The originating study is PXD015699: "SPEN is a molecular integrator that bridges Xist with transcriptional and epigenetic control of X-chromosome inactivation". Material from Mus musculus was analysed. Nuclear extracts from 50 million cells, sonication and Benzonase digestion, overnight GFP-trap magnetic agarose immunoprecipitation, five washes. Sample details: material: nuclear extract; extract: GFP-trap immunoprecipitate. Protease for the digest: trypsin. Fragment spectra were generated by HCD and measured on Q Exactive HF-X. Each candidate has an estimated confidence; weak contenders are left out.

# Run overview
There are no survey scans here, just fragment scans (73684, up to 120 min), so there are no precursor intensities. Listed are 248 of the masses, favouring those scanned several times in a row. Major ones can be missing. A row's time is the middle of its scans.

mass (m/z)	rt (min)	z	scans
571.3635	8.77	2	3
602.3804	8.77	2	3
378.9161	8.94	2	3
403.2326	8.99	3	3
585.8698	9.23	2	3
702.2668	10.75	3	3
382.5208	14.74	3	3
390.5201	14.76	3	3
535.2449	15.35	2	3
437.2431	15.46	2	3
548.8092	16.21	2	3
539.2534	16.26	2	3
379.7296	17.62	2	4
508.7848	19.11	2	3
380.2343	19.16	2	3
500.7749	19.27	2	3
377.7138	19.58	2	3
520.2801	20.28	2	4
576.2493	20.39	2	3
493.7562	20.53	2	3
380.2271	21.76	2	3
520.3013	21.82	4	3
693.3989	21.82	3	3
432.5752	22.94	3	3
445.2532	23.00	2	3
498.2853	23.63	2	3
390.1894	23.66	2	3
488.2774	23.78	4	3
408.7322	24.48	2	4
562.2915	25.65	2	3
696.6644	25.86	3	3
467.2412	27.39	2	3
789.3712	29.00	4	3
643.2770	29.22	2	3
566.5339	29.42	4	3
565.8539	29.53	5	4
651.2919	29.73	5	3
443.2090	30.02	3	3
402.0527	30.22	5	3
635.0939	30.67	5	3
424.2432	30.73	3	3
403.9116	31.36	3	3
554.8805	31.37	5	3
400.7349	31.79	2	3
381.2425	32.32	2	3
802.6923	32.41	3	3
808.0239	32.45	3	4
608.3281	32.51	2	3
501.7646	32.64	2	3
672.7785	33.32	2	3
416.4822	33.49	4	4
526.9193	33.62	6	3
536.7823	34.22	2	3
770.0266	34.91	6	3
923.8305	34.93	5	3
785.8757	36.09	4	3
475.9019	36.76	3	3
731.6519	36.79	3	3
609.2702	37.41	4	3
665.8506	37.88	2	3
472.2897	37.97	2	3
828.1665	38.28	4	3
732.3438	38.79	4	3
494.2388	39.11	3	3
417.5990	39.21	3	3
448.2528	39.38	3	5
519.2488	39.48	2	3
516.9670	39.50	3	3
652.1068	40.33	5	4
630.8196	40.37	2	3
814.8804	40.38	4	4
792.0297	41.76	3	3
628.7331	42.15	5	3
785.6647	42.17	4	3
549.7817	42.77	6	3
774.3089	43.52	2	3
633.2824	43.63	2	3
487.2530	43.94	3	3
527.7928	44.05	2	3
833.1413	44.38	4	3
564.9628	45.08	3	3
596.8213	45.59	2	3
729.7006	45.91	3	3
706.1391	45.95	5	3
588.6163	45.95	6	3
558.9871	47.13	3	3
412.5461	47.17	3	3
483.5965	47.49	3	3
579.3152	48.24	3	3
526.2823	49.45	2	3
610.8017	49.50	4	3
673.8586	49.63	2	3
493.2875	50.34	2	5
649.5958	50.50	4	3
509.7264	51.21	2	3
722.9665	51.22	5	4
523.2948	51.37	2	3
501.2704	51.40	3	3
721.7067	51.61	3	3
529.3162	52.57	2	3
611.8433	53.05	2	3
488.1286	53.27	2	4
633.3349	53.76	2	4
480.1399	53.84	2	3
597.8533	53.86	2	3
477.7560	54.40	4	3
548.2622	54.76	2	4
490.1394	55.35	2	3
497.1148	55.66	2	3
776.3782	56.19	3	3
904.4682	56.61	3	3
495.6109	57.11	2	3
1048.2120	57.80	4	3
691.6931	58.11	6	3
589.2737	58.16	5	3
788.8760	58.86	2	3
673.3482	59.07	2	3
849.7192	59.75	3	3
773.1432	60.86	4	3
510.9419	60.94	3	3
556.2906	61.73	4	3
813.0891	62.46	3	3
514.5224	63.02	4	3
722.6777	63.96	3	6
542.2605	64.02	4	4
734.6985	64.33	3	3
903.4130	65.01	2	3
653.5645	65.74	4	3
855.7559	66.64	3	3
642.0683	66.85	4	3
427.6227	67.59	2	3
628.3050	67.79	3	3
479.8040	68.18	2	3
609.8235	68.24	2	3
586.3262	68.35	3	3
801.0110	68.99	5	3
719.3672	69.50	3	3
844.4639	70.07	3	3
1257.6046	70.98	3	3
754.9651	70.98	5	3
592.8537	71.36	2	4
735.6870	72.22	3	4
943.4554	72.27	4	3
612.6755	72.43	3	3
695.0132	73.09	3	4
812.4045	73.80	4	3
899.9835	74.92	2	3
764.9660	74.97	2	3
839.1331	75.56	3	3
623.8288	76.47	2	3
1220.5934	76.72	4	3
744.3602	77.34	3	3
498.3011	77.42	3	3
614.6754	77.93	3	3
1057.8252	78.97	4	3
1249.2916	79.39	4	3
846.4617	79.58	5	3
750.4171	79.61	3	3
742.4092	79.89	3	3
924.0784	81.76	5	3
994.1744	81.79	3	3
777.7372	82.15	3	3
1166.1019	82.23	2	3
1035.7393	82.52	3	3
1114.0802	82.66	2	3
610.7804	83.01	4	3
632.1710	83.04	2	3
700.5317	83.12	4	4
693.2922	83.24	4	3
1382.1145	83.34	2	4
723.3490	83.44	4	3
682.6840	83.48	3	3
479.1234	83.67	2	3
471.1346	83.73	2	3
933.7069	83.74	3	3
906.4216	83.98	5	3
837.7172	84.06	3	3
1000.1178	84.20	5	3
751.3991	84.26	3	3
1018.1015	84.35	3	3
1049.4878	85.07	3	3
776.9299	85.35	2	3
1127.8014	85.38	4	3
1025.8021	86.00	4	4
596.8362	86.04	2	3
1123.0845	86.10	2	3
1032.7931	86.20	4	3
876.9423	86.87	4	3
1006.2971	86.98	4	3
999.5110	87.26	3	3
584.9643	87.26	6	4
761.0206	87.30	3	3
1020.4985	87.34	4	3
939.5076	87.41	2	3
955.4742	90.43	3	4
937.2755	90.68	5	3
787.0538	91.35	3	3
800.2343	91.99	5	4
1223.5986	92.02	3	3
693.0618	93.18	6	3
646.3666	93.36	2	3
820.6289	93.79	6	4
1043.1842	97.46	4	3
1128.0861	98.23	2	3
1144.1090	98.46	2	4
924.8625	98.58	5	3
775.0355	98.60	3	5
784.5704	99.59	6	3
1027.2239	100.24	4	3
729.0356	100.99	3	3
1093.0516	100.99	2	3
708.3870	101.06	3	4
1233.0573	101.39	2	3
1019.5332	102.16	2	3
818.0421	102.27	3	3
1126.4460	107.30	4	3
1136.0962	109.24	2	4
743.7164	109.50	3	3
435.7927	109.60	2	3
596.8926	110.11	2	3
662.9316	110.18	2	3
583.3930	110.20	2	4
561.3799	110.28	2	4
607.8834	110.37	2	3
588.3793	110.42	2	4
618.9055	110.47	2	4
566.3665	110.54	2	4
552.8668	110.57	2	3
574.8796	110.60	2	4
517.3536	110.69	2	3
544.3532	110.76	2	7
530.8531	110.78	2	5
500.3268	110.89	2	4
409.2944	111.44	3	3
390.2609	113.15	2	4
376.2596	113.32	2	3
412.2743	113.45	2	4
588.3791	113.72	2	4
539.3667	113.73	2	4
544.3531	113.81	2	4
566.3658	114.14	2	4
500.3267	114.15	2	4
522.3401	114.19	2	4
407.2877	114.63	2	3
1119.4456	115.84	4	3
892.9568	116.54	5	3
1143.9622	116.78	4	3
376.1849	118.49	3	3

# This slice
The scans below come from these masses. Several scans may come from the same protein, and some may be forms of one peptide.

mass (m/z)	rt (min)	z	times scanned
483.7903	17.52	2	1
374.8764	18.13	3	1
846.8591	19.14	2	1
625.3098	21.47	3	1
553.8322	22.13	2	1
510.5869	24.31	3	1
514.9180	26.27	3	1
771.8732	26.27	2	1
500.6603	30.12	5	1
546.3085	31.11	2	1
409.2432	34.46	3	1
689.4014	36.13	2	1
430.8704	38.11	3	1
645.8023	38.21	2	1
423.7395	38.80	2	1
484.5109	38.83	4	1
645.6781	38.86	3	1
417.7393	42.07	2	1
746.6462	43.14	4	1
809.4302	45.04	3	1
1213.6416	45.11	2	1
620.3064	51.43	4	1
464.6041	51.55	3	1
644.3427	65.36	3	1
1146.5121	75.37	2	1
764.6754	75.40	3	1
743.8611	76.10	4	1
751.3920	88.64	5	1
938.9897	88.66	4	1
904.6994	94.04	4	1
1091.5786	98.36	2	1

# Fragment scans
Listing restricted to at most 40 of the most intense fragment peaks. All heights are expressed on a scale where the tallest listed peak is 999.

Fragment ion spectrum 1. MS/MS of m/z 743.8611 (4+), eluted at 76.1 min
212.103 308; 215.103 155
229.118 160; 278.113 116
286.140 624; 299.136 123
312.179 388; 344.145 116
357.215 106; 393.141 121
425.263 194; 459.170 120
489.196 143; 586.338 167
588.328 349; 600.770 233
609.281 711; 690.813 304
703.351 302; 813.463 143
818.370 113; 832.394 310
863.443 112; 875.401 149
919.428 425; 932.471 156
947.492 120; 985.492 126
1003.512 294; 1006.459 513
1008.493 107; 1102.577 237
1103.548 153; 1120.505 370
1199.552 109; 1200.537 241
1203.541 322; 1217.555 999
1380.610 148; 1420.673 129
Peak annotations:
1217.555: y(10)
609.281: y(10) 2+
1120.505: y(9)
1200.537: y(10)-NH3
600.770: y(10)-NH3 2+
1199.552: y(10)-H2O
1008.493: b(9)
Ranked matches: {"TPFHTSLHSGTSKSSSLPSY(+79.97)GRTTLSR": "45%", "TPFHTSLHSGTSKSSSLPSYGRTTLS(+79.97)R": "10%", "none of these": "45%"}

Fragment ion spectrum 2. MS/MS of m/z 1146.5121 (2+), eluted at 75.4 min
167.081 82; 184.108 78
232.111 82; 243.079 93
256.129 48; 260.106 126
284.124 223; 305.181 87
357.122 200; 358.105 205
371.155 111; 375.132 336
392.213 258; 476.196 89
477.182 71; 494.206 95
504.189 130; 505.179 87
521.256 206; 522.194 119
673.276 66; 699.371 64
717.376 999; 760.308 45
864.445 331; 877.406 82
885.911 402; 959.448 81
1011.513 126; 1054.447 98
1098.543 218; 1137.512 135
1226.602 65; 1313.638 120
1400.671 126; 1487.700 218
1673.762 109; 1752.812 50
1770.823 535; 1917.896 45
Peak annotations:
717.376: y(7)
1770.823: y(17)
885.911: y(17) 2+
375.132: b(3)
864.445: y(8)
392.213: y(4)
284.124: int(PGE)
1487.700: y(14)
1098.543: y(10)
521.256: y(5)
358.105: b(3)-NH3
357.122: b(3)-H2O
1137.512: precursor-H2O 2+
504.189: b(4)-H2O
260.106: b(2)
1011.513: y(9)
1400.671: y(13)
1313.638: y(12)
371.155: int(PGES)
1673.762: y(16)
243.079: b(2)-NH3
305.181: y(3)
505.179: b(4)-NH3
877.406: y(17)-NH3 2+
232.111: a(2)
959.448: y(18) 2+
1226.602: y(11)
699.371: y(7)-H2O
1752.812: y(17)-H2O
1917.896: y(18)
Ranked matches: {"QMDFPGESSSQSFFPVESGTK": "99%"}

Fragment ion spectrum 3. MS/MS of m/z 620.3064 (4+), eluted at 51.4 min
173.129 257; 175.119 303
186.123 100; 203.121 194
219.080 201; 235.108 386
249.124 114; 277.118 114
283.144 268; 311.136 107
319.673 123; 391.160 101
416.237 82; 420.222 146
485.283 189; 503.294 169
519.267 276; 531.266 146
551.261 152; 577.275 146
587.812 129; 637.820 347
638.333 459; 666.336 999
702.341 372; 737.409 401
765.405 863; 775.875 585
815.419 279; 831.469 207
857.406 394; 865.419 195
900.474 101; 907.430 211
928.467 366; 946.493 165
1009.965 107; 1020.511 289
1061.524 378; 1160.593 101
Peak annotations: no assignments
Ranked matches: not identified

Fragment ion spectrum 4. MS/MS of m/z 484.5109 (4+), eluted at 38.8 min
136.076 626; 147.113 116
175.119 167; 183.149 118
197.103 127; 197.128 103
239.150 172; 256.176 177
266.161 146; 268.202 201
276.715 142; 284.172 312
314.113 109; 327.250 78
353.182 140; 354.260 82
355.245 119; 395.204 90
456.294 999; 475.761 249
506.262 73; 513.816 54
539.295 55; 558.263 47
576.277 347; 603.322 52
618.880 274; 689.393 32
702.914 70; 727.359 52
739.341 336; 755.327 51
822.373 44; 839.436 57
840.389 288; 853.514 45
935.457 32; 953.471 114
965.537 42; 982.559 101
Peak annotations:
136.076: immonium Y
576.277: y(4)
739.341: y(5)
284.172: y(2)
840.389: y(6)
266.161: y(2)-H2O
147.113: y(1)
953.471: y(7)
982.559: b(9)
395.204: y(3)-H2O
558.263: y(4)-H2O
853.514: b(8)
822.373: y(6)-H2O
965.537: b(9)-NH3
935.457: y(7)-H2O
Ranked matches: {"KKPLLSDAELTYYEHK": "90%"}

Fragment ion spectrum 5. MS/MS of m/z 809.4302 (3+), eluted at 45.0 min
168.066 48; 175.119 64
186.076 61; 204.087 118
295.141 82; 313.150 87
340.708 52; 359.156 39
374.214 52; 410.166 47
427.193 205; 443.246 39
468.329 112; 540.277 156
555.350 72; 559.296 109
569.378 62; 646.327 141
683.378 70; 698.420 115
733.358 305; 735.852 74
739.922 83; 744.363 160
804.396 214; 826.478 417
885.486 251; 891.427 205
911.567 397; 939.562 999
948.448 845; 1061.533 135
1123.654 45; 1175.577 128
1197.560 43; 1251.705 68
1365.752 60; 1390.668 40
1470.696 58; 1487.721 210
Peak annotations:
939.562: b(8)
948.448: y(10)
826.478: b(7)
911.567: a(8)
733.358: y(7)
804.396: y(8)
1487.721: y(15)
427.193: int(PSQN)
891.427: y(9)
744.363: y(15) 2+
540.277: int(PSQNL)
646.327: y(6)
1061.533: y(11)
1175.577: y(12)
698.420: b(6)
468.329: b(4)
559.296: y(5)
313.150: int(PSQ)
739.922: b(13) 2+
295.141: int(PSQ-H2O)
735.852: y(15)-NH3 2+
683.378: b(12) 2+
1251.705: b(11)
175.119: y(1)
569.378: b(5)
1365.752: b(12)
1470.696: y(15)-NH3
340.708: b(6)-H2O 2+
374.214: y(3)
1123.654: b(10)
1390.668: y(14)
359.156: int(TEQ)
Ranked matches: {"RVLVTEQIPSQNLGSASSGQAQR": "99%"}

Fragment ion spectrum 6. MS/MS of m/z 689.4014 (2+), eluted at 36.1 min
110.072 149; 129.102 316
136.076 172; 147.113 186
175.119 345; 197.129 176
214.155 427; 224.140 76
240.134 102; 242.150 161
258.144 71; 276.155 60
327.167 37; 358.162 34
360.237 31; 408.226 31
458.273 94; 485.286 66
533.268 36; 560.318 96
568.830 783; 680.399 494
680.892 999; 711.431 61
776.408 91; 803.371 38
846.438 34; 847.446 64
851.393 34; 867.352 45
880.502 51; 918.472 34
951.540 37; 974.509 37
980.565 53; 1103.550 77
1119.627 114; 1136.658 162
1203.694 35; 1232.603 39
Peak annotations:
680.892: precursor-NH3 2+
568.830: y(11) 2+
680.399: precursor-H2O 2+
214.155: a(2)
175.119: y(1)
197.129: int(VP)
1136.658: y(11)
242.150: b(2)
1119.627: y(11)-NH3
240.134: int(PAA)
560.318: y(11)-NH3 2+
458.273: y(4)
224.140: b(2)-H2O
258.144: int(ASV)
711.431: y(6)
880.502: y(8)-NH3
327.167: int(PAAS)
951.540: y(9)-NH3
1203.694: b(12)
Ranked matches: {"QLPAASVPRPVSR": "90%"}

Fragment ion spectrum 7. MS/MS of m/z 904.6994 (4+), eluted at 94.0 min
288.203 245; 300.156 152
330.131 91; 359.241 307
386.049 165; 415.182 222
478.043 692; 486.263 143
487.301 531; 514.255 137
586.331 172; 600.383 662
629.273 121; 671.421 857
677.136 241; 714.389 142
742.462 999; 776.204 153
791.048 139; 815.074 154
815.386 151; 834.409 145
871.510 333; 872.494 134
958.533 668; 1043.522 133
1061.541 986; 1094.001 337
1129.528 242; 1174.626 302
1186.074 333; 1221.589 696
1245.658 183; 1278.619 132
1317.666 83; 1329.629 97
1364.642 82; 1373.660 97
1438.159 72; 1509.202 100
Peak annotations:
742.462: y(7)
1061.541: y(10)
671.421: y(6)
1221.589: b(24) 2+
958.533: y(9)
600.383: y(5)
487.301: y(4)
1094.001: b(21) 2+
1186.074: b(23) 2+
871.510: y(8)
359.241: y(3)
1174.626: y(11)
288.203: y(2)
415.182: b(4)
1245.658: y(12)
300.156: b(3)
791.048: b(23) 3+
514.255: b(5)
1043.522: y(10)-H2O
629.273: b(6)
1329.629: b(26) 2+
330.131: int(DDV)
1364.642: b(27)-NH3 2+
Ranked matches: {"LADDVDLEQVANETHGHVGADLAALCSEAALQAIR": "90%"}

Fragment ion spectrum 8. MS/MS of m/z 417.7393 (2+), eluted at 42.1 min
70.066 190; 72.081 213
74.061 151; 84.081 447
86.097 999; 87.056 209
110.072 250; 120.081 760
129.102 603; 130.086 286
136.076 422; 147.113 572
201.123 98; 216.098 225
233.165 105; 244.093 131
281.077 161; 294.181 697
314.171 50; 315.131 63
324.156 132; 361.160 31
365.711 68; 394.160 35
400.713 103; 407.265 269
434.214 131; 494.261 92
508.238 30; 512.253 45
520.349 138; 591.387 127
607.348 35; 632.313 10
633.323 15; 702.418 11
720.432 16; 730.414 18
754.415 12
Peak annotations:
86.097: immonium L/I
120.081: immonium F
294.181: y(2)
129.102: y(1)-H2O
147.113: y(1)
84.081: immonium K-NH3
130.086: y(1)-NH3
407.265: y(3)
216.098: a(2)
87.056: a(1)
520.349: y(4)
244.093: b(2)
591.387: y(5)
315.131: b(3)
314.171: int(EAI)
720.432: y(6)
702.418: y(6)-H2O
Ranked matches: {"NEAIIFK": "99%"}

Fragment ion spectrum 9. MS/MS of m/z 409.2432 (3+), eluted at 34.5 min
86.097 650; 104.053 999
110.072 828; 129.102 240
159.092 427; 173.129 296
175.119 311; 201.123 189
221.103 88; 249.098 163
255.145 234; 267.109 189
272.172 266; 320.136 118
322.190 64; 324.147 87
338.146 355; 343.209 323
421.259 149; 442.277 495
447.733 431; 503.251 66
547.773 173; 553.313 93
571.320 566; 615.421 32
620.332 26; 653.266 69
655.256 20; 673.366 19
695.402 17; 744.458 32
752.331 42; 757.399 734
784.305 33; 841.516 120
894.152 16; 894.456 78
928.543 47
Peak annotations:
86.097: immonium L/I
173.129: a(2)
129.102: y(1)-H2O
201.123: b(2)
421.259: y(7) 2+
841.516: y(7)
928.543: y(8)
615.421: y(5)
744.458: y(6)
Ranked matches: {"ISPSPELNLKK": "99%"}

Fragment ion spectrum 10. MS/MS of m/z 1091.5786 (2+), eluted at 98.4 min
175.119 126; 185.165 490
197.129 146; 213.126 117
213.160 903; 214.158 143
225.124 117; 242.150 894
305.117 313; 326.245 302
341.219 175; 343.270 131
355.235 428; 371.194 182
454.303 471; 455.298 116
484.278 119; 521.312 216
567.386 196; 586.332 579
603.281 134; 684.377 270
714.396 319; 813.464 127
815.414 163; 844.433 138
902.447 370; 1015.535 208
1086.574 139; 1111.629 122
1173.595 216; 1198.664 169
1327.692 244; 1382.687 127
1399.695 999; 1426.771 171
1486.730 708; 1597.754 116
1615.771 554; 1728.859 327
Peak annotations:
1399.695: y(12)
213.160: b(2)
242.150: int(LQ)
1486.730: y(13)
1615.771: y(14)
185.165: a(2)
454.303: b(4)
355.235: int(ILQ)
902.447: y(7)
1728.859: y(15)
326.245: b(3)
684.377: y(5)
1173.595: y(10)
521.312: y(4)
1015.535: y(8)
567.386: b(5)
371.194: int(QLE)
815.414: y(6)
214.158: int(LQ-CO)
1086.574: y(9)
484.278: int(LQLE)
1597.754: y(14)-H2O
Ranked matches: {"VILQLESPESALSMYNFLK": "99%"}

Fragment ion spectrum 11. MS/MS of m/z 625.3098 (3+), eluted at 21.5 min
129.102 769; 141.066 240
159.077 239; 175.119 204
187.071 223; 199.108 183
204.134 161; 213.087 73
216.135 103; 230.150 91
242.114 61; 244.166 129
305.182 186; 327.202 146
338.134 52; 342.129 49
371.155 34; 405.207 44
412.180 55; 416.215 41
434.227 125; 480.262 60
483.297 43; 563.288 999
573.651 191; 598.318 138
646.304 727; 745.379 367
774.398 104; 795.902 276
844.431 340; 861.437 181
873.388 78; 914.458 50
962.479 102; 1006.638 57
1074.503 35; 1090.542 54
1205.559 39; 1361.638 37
Peak annotations:
563.288: y(16) 3+
129.102: y(1)-H2O
646.304: y(6)
745.379: y(14) 2+
844.431: y(16) 2+
795.902: y(15) 2+
159.077: a(2)
187.071: b(2)
305.182: y(3)
199.108: int(PT)
861.437: y(8)
204.134: y(2)
327.202: int(PTK)
598.318: int(PTKGVD)
434.227: y(4)
774.398: y(7)
216.135: int(SK)
962.479: y(9)
230.150: int(TK)
213.087: int(DP)
1090.542: y(10)
342.129: int(PDE)
416.215: y(4)-H2O
1205.559: y(11)
Ranked matches: {"ADPTKGVDQTSKPDETGK": "99%"}

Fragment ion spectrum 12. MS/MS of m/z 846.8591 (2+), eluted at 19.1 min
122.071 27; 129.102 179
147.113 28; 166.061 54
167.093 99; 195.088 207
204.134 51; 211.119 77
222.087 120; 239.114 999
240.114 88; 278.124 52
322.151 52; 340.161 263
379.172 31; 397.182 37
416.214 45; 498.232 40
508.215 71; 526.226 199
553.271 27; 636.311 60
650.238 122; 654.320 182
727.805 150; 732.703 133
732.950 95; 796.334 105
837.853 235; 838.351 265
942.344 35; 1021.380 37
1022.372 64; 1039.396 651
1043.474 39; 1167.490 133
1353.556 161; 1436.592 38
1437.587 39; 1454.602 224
Peak annotations:
239.114: b(2)
1039.396: y(9)
838.351: precursor-NH3 2+
340.161: b(3)
837.853: precursor-H2O 2+
1454.602: y(13)
526.226: b(5)
654.320: b(6)
1353.556: y(12)
727.805: y(13) 2+
1167.490: y(10)
650.238: y(6)
796.334: y(14) 2+
211.119: a(2)
508.215: b(5)-H2O
1022.372: y(9)-NH3
636.311: b(6)-H2O
322.151: b(3)-H2O
416.214: int(TGEK)
498.232: a(5)
1437.587: y(13)-NH3
1043.474: b(9)
1436.592: y(13)-H2O
1021.380: y(9)-H2O
397.182: b(4)
942.344: y(8)
379.172: b(4)-H2O
Ranked matches: {"THTGEKPYECPDCGR": "99%"}

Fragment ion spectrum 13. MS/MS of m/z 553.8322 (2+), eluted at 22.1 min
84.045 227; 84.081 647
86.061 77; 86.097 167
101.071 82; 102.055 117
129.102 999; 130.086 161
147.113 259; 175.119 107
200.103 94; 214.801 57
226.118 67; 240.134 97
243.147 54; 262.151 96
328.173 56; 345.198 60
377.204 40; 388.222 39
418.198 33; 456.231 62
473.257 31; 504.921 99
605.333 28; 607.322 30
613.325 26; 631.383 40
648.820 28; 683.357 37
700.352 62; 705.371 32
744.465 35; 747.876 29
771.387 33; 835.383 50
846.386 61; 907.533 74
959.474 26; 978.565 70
Peak annotations:
129.102: y(1)-H2O
84.081: immonium K-NH3
147.113: y(1)
84.045: immonium E-H2O
86.097: immonium L/I
130.086: y(1)-NH3
102.055: immonium E
907.533: y(7)
978.565: y(8)
345.198: b(3)-H2O
631.383: y(5)
744.465: y(6)
605.333: b(5)
Ranked matches: {"KAYIEINKK": "99%"}

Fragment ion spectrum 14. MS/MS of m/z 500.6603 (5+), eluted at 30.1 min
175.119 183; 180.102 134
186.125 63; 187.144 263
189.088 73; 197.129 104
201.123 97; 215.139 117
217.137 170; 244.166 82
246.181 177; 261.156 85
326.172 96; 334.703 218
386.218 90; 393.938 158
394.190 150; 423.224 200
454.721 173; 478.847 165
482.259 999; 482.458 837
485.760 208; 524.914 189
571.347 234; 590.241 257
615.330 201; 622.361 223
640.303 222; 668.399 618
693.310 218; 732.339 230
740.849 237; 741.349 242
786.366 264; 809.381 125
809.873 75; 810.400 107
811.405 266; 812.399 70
Peak annotations:
668.399: y(6)
741.349: b(13) 2+ M+1
740.849: b(13) 2+
571.347: y(5)
732.339: b(13)-NH3 2+
334.703: y(6) 2+
423.224: int(PPVE)
246.181: y(2)
809.381: b(14) 2+
326.172: int(PVE)
186.125: b(2)
Ranked matches: {"KGKPHGSRWDDESHITPPVEVK": "90%"}

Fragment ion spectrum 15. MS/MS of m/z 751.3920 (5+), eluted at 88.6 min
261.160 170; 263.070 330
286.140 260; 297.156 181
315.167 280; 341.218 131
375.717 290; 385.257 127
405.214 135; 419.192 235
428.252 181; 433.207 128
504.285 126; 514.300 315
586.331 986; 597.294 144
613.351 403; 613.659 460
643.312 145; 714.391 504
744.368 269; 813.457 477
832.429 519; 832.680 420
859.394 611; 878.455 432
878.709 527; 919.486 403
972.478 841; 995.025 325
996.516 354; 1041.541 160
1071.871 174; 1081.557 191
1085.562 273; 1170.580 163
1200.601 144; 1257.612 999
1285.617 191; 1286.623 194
Peak annotations:
919.486: y(15) 2+
514.300: y(4)
375.717: y(6) 2+
315.167: b(3)
297.156: b(3)-H2O
428.252: b(4)
385.257: y(3)
Ranked matches: {"DKAILDIERPDLMIYEPHFTYSLLEHVELPR": "60%", "none of these": "40%"}

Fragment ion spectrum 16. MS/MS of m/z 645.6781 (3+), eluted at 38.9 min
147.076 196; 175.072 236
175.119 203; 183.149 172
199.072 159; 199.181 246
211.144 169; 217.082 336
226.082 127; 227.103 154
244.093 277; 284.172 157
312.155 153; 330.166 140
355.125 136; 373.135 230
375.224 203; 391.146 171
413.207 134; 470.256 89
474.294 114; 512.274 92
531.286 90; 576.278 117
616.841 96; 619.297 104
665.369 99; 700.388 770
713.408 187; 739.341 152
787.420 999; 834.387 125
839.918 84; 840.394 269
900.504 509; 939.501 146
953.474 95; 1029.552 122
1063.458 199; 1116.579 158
Same neutral mass as scan 4, at another charge and at about the same time. Recurring here: scan 4's y(2), y(4), y(5), y(6) and y(7).
Peak annotations:
840.394: y(6)
284.172: y(2)
739.341: y(5)
576.278: y(4)
953.474: y(7)
839.918: y(14) 2+
Ranked matches: {"KKPLLSDAELTYYEHK": "90%"}
Probable co-eluting peptide: SSSELSPEVVEK/2 at m/z 645.82, with b(2) 175.072, y(3) 375.224, b(4) 391.146, y(4) 474.294, y(6) 700.388, y(7) 787.420, y(8) 900.504, y(9) 1029.552, y(10) 1116.579

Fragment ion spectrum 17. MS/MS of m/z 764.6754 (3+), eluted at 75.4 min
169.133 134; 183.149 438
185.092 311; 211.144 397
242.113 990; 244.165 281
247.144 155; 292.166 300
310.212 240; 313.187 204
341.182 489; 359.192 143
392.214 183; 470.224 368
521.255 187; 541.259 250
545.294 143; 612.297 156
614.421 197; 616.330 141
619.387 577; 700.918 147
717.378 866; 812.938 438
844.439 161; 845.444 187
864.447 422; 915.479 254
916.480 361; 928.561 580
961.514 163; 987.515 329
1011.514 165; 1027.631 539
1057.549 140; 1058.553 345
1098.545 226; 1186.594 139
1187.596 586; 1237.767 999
The same neutral mass as scan 2, in a different charge state and at about the same time. Shared peaks include that scan's y(4), y(5), y(7), y(8), y(9) and y(10).
Peak annotations:
717.378: y(7)
864.447: y(8)
541.259: y(10)-NH3 2+
1098.545: y(10)
521.255: y(5)
392.214: y(4)
1011.514: y(9)
359.192: y(7) 2+
Ranked matches: {"QMDFPGESSSQSFFPVESGTK": "90%"}
Probable co-eluting peptide: KYPIVWQGLLALK/2 at m/z 764.97, with b(2) 292.166, y(6) 614.421, y(8) 928.561, y(9) 1027.631, y(11) 1237.767

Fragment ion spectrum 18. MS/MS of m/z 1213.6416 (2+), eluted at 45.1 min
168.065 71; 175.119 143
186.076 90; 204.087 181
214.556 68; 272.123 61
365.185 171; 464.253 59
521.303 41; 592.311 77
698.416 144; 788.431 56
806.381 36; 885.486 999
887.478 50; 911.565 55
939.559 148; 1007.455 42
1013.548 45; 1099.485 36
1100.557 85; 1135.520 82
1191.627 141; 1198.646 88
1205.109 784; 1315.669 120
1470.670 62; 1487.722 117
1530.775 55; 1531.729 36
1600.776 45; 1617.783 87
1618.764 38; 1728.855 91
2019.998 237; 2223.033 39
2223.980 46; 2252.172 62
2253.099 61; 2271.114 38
Same neutral mass as scan 5, at another charge and at about the same time. The peaks in common include that scan's b(6), b(8), y(1) and y(15).
Peak annotations:
1205.109: precursor-NH3 2+
939.559: b(8)
698.416: b(6)
175.119: y(1)
1487.722: y(15)
1728.855: y(17)
1470.670: y(15)-NH3
2252.172: b(22)
911.565: a(8)
1600.776: y(16)
Ranked matches: {"RVLVTEQIPSQNLGSASSGQAQR": "60%", "none of these": "40%"}

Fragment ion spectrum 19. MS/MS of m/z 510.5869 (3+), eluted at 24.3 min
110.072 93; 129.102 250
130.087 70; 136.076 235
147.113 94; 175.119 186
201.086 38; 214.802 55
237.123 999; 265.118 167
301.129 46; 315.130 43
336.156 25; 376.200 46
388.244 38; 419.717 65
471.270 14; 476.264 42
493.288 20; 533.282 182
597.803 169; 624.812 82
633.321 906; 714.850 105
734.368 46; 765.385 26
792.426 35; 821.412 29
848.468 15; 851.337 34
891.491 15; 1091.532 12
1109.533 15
Peak annotations:
237.123: a(2)
633.321: y(11) 2+
136.076: immonium Y
175.119: y(1)
533.282: y(9) 2+
597.803: y(10) 2+
265.118: b(2)
714.850: y(12) 2+
110.072: immonium H
624.812: y(11)-NH3 2+
419.717: y(7) 2+
734.368: y(6)-NH3
376.200: y(6) 2+
315.130: int(AEN)
476.264: y(8) 2+
388.244: y(3)
201.086: int(AE)
336.156: b(3)
Ranked matches: {"TYAENLSPHEGRR": "99%"}

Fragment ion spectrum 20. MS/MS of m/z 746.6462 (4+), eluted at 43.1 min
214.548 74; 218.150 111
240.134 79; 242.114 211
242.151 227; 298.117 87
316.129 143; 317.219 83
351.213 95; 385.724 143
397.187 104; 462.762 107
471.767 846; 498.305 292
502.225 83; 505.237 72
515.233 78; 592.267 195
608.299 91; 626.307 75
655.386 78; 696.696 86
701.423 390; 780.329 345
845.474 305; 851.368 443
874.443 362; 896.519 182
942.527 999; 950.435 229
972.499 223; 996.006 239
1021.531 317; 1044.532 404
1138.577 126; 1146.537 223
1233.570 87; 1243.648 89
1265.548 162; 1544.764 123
Peak annotations:
942.527: y(10)
471.767: y(10) 2+
1044.532: y(22) 2+
701.423: y(7)
874.443: y(18) 2+
1021.531: b(20) 2+
845.474: y(9)
498.305: b(4)
996.006: y(21) 2+
242.151: b(2)
242.114: int(SPG)
896.519: b(8)
385.724: y(8)-H2O 2+
1138.577: y(24) 2+
218.150: y(2)
462.762: y(10)-H2O 2+
351.213: y(7) 2+
1243.648: y(26) 2+
696.696: y(22) 3+
317.219: y(3)
Ranked matches: {"LQKQPLTSPGSVSSSRDSSVPGSPSSIVAK": "90%"}

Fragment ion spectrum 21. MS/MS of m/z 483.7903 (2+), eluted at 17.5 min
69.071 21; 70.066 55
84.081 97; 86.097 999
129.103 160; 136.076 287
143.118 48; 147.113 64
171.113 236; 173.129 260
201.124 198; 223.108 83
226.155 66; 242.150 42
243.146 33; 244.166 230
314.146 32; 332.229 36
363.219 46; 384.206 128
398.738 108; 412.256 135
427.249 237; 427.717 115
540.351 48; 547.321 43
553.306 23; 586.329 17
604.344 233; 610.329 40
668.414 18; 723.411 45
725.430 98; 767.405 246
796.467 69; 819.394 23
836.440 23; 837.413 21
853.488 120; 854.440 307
Peak annotations:
86.097: immonium L/I
427.249: y(9) 2+
171.113: b(2)
244.166: y(2)
129.103: y(1)-H2O
412.256: y(4)
853.488: y(9)
398.738: y(8) 2+
725.430: y(7)
84.081: immonium K-NH3
796.467: y(8)
226.155: y(2)-H2O
147.113: y(1)
70.066: immonium P
143.118: a(2)
540.351: y(5)
363.219: y(7) 2+
723.411: b(8)
242.150: b(3)
314.146: int(GAGQ)
668.414: y(6)
Ranked matches: {"LGAGQKPAPK": "99%"}

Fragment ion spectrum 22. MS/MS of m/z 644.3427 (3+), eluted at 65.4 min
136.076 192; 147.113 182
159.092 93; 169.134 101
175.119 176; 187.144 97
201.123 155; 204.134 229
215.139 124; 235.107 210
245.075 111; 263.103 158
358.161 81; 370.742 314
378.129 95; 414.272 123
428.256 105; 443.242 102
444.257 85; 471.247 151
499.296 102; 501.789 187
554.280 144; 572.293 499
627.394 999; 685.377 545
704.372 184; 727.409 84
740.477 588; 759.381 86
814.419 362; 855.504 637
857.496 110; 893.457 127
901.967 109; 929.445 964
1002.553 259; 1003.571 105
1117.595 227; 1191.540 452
Peak annotations:
627.394: y(6)
929.445: b(7)
855.504: y(8)
740.477: y(7)
685.377: b(5)
572.293: b(4)
1191.540: b(9)
814.419: b(6)
370.742: y(7) 2+
204.134: y(2)
1117.595: y(10)
235.107: int(DF-CO)
501.789: y(9) 2+
147.113: y(1)
263.103: int(DF)
471.247: b(3)
554.280: b(4)-H2O
215.139: int(TL)
414.272: y(4)
245.075: int(ED)
428.256: y(8) 2+
187.144: int(TL-CO)
378.129: int(DFD)
159.092: immonium W
759.381: b(12) 2+
358.161: int(LED)
Ranked matches: {"RQWTLEDFDIGRPLGK": "99%"}

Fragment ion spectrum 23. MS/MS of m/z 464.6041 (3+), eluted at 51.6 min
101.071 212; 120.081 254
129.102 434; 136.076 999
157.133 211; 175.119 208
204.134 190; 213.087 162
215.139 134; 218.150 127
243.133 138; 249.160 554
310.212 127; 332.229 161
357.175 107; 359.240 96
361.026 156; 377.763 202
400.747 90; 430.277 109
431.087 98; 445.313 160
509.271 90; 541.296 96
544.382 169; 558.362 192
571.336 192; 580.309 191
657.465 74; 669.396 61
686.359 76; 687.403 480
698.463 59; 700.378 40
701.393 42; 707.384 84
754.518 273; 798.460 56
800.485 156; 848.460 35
Peak annotations:
136.076: immonium Y
249.160: a(2)
129.102: y(1)-H2O
754.518: y(7)
377.763: y(7) 2+
204.134: y(2)
544.382: y(5)
332.229: y(3)
445.313: y(4)
310.212: int(PLV)
657.465: y(6)
Ranked matches: {"YIETMPLVIKGK": "99%"}
Probable co-eluting peptide: RPFVAINYAAIR/3 at m/z 464.27, with y(1) 175.119, y(3) 359.240, y(4) 430.277, b(5) 571.336, y(6) 707.384, b(7) 798.460

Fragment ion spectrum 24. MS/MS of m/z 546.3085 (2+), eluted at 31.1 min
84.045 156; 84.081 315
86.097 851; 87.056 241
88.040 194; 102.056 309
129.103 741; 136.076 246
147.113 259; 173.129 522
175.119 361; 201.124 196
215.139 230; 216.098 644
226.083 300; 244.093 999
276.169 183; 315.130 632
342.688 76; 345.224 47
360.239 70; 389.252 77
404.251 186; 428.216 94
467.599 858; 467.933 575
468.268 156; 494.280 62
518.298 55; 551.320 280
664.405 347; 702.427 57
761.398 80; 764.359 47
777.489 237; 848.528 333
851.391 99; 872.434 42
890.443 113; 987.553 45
Relative to scan 8, this peptide measures about 257.14 Da heavier. Recurring here: that scan's b(2), b(3) and y(1). Shifted by that mass: scan 8's y(2) to 551.320 (y(4) here), y(3) to 664.405 (y(5) here), y(4) to 777.489 (y(6) here), y(5) to 848.528 (y(7) here).
Peak annotations:
244.093: b(2)
86.097: immonium L/I
129.103: y(1)-H2O
216.098: a(2)
315.130: b(3)
664.405: y(5)
848.528: y(7)
84.081: immonium K-NH3
102.056: immonium E
226.083: b(2)-H2O
551.320: y(4)
147.113: y(1)
87.056: a(1)
777.489: y(6)
404.251: y(3)
276.169: int(FK)
84.045: immonium E-H2O
428.216: b(4)
389.252: y(6) 2+
518.298: int(IFKE)
Ranked matches: {"NEAIIFKEK": "99%"}

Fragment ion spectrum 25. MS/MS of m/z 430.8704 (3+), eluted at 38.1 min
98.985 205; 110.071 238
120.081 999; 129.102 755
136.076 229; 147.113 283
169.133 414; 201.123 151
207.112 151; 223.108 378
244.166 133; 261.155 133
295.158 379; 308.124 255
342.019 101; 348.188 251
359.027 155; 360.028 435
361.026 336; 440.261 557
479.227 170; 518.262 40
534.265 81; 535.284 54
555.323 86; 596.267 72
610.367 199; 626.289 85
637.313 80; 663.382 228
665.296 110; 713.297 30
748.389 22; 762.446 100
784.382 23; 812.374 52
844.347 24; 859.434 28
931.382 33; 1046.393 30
Peak annotations:
120.081: immonium F
129.102: y(1)-H2O
147.113: y(1)
348.188: y(3)
136.076: immonium Y
479.227: y(4)
261.155: y(2)
626.289: y(5)
534.265: b(4)
596.267: y(9) 2+
812.374: b(6)
784.382: a(6)
Ranked matches: {"VDRYMFMSNK": "99%"}

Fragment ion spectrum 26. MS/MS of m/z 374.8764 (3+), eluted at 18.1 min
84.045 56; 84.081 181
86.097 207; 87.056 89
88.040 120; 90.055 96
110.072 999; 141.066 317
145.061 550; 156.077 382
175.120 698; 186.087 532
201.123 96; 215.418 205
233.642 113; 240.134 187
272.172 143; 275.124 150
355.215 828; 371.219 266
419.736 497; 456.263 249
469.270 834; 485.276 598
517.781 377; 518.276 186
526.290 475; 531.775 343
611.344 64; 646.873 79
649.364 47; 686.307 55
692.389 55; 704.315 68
Peak annotations:
110.072: immonium H
469.270: y(7) 2+
355.215: y(5) 2+
175.120: y(1)
186.087: b(2)
419.736: y(6) 2+
526.290: y(8) 2+
517.781: y(8)-NH3 2+
86.097: immonium L/I
87.056: immonium N
84.045: immonium E-H2O
692.389: y(5)-NH3
Ranked matches: {"ANVEHQLRR": "99%"}

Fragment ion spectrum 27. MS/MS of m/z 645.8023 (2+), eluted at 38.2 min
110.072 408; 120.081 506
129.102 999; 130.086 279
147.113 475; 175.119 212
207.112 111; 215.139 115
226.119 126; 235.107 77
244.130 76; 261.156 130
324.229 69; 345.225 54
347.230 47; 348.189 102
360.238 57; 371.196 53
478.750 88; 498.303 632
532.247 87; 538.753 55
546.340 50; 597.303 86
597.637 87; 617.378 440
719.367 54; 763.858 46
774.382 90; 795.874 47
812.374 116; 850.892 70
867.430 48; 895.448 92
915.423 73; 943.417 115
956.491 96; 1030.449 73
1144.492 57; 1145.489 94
Same neutral mass as scan 25, at another charge and at about the same time. The peaks in common include that scan's b(6), y(1), y(2) and y(3).
Peak annotations:
129.102: y(1)-H2O
120.081: immonium F
147.113: y(1)
130.086: y(1)-NH3
261.156: y(2)
812.374: b(6)
943.417: b(7)
348.189: y(3)
244.130: y(2)-NH3
915.423: a(7)
1030.449: b(8)
1144.492: b(9)
538.753: y(8) 2+
Ranked matches: {"VDRYMFMSNK": "99%"}

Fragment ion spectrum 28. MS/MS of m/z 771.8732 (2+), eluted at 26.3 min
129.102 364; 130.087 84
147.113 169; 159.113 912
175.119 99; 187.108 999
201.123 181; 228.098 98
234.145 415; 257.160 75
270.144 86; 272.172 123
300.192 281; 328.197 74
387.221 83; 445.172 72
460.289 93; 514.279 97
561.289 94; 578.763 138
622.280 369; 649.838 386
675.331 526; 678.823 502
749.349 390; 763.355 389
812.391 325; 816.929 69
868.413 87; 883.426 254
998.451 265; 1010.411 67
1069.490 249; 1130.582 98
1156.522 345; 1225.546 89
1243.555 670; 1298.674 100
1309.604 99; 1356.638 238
Peak annotations:
187.108: b(2)
159.113: a(2)
1243.555: y(13)
675.331: y(7)
678.823: y(14) 2+
234.145: y(2)
763.355: precursor-NH3 2+
622.280: y(13) 2+
129.102: y(1)-H2O
1156.522: y(12)
812.391: y(8)
300.192: b(3)
998.451: y(10)
883.426: y(9)
1069.490: y(11)
1356.638: y(14)
201.123: int(IS)
147.113: y(1)
578.763: y(12) 2+
1309.604: b(14)
561.289: y(5)
1225.546: y(13)-H2O
868.413: b(9)
130.087: y(1)-NH3
387.221: b(4)
Ranked matches: {"SVISSADAHGGPTESK": "99%"}

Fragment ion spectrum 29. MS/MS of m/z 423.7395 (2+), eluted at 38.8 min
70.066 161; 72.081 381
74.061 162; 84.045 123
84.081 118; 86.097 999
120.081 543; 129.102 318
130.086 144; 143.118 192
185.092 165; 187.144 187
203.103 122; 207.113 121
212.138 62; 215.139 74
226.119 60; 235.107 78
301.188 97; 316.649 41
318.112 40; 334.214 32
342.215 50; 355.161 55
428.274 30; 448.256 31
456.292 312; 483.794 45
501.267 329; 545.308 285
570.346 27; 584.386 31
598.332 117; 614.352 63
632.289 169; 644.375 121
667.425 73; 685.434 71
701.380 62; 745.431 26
Peak annotations:
120.081: immonium F
72.081: immonium V
129.102: y(1)-H2O
545.308: y(5)
185.092: b(2)-H2O
74.061: a(1)
70.066: immonium P
130.086: y(1)-NH3
203.103: b(2)
644.375: y(6)
84.081: immonium K-NH3
301.188: y(3)
448.256: y(4)
745.431: y(7)
Ranked matches: {"TTVPFGPK": "99%"}
Probable co-eluting peptide: VLRDNIQGITKPAIR/4 at m/z 424.26, with y(4) 456.292, y(5) 584.386, b(5) 598.332, y(6) 685.434

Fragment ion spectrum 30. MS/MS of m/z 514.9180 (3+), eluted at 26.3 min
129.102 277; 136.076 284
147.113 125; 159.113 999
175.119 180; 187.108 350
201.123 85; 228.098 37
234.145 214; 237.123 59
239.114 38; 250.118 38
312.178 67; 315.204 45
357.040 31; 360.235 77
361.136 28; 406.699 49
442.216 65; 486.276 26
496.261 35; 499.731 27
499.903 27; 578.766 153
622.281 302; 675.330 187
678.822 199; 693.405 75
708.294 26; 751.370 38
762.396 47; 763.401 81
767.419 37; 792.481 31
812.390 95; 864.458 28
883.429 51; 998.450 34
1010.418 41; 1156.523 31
Same neutral mass as scan 28, at another charge and at about the same time. The peaks in common include scan 28's y(7), y(8), y(9), y(10), y(12), y(12) 2+, y(13) 2+ and y(14) 2+.
Peak annotations:
159.113: a(2)
187.108: b(2)
622.281: y(13) 2+
129.102: y(1)-H2O
234.145: y(2)
678.822: y(14) 2+
675.330: y(7)
578.766: y(12) 2+
147.113: y(1)
812.390: y(8)
201.123: int(IS)
442.216: y(9) 2+
883.429: y(9)
406.699: y(8) 2+
998.450: y(10)
1156.523: y(12)
361.136: int(SSAD)
499.731: y(10) 2+
Ranked matches: {"SVISSADAHGGPTESK": "99%"}

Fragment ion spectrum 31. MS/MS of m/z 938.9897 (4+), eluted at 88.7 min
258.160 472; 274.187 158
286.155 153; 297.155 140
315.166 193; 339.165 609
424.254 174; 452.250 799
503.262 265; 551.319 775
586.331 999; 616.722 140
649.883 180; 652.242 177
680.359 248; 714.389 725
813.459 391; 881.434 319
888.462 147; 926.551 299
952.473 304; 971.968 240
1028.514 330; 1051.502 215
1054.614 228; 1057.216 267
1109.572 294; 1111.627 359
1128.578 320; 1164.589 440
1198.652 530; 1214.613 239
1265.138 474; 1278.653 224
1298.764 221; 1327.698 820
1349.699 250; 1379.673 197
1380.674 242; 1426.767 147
Peak annotations:
952.473: y(23) 3+
315.166: b(3)
297.155: b(3)-H2O
Ranked matches: {"DKAILDIERPDLMIYEPHFTYSLLEHVELPR": "60%", "none of these": "40%"}

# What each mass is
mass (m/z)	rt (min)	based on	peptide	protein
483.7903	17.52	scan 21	LGAGQKPAPK	Aurka
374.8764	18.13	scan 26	ANVEHQLRR	Aurka
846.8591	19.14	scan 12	THTGEKPYECPDCGR	Zfp819
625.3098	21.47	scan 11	ADPTKGVDQTSKPDETGK	a variant or close relative of Znf638
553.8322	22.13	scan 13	KAYIEINKK	Znf638
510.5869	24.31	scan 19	TYAENLSPHEGRR	Pcf11
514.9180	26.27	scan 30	SVISSADAHGGPTESK	Znf638
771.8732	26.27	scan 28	SVISSADAHGGPTESK	Znf638
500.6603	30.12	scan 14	KGKPHGSRWDDESHITPPVEVK	Znf638
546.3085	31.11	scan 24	NEAIIFKEK	Znf638
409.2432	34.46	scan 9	ISPSPELNLKK	Znf638
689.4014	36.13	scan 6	QLPAASVPRPVSR	Aurka
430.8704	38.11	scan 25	VDRYMFMSNK	Znf638
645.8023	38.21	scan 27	VDRYMFMSNK	Znf638
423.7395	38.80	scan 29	TTVPFGPK	Aurka
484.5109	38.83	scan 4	KKPLLSDAELTYYEHK	Pcf11
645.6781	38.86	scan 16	KKPLLSDAELTYYEHK	Pcf11
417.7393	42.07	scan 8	NEAIIFK	Znf638
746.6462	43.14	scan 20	LQKQPLTSPGSVSSSRDSSVPGSPSSIVAK	Dmtn
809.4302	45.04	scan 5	RVLVTEQIPSQNLGSASSGQAQR	Aurka
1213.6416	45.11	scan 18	RVLVTEQIPSQNLGSASSGQAQR (uncertain)	Aurka, if the peptide is right
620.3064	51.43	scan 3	not assigned	-
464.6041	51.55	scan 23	YIETMPLVIKGK	Znf638
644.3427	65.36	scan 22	RQWTLEDFDIGRPLGK	Aurka
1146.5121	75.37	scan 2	QMDFPGESSSQSFFPVESGTK	Znf638
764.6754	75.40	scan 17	QMDFPGESSSQSFFPVESGTK	Znf638
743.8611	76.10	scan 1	TPFHTSLHSGTSKSSSLPSY(+79.97)GRTTLSR (only a guess)	Dmtn, if the peptide is right
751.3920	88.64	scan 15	DKAILDIERPDLMIYEPHFTYSLLEHVELPR (uncertain)	Dmtn, if the peptide is right
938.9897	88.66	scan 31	DKAILDIERPDLMIYEPHFTYSLLEHVELPR (uncertain)	Dmtn, if the peptide is right
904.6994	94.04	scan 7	LADDVDLEQVANETHGHVGADLAALCSEAALQAIR	Vcp
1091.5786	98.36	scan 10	VILQLESPESALSMYNFLK	Znf638

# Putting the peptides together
- Scans 2, 8, 9, 10, 11, 13, 14, 17, 23, 24, 25, 27, 28 and 30: 11 peptides of Zinc finger protein 638 (Znf638, Q61464) or of its close relatives.
- Scans 4, 16 and 19: 2 peptides of PCF11 cleavage and polyadenylation factor subunit (Pcf11, A0A9S4HM55). These scans cover residues 510-525 and 599-611 of its 1476 residues.
- Scans 5, 6, 21, 22, 26 and 29: 6 peptides of Aurora kinase A (Aurka, P97477). These scans cover residues 15-45, 62-84, 117-132 and 163-171 of its 395 residues. Scan 18 may belong here too.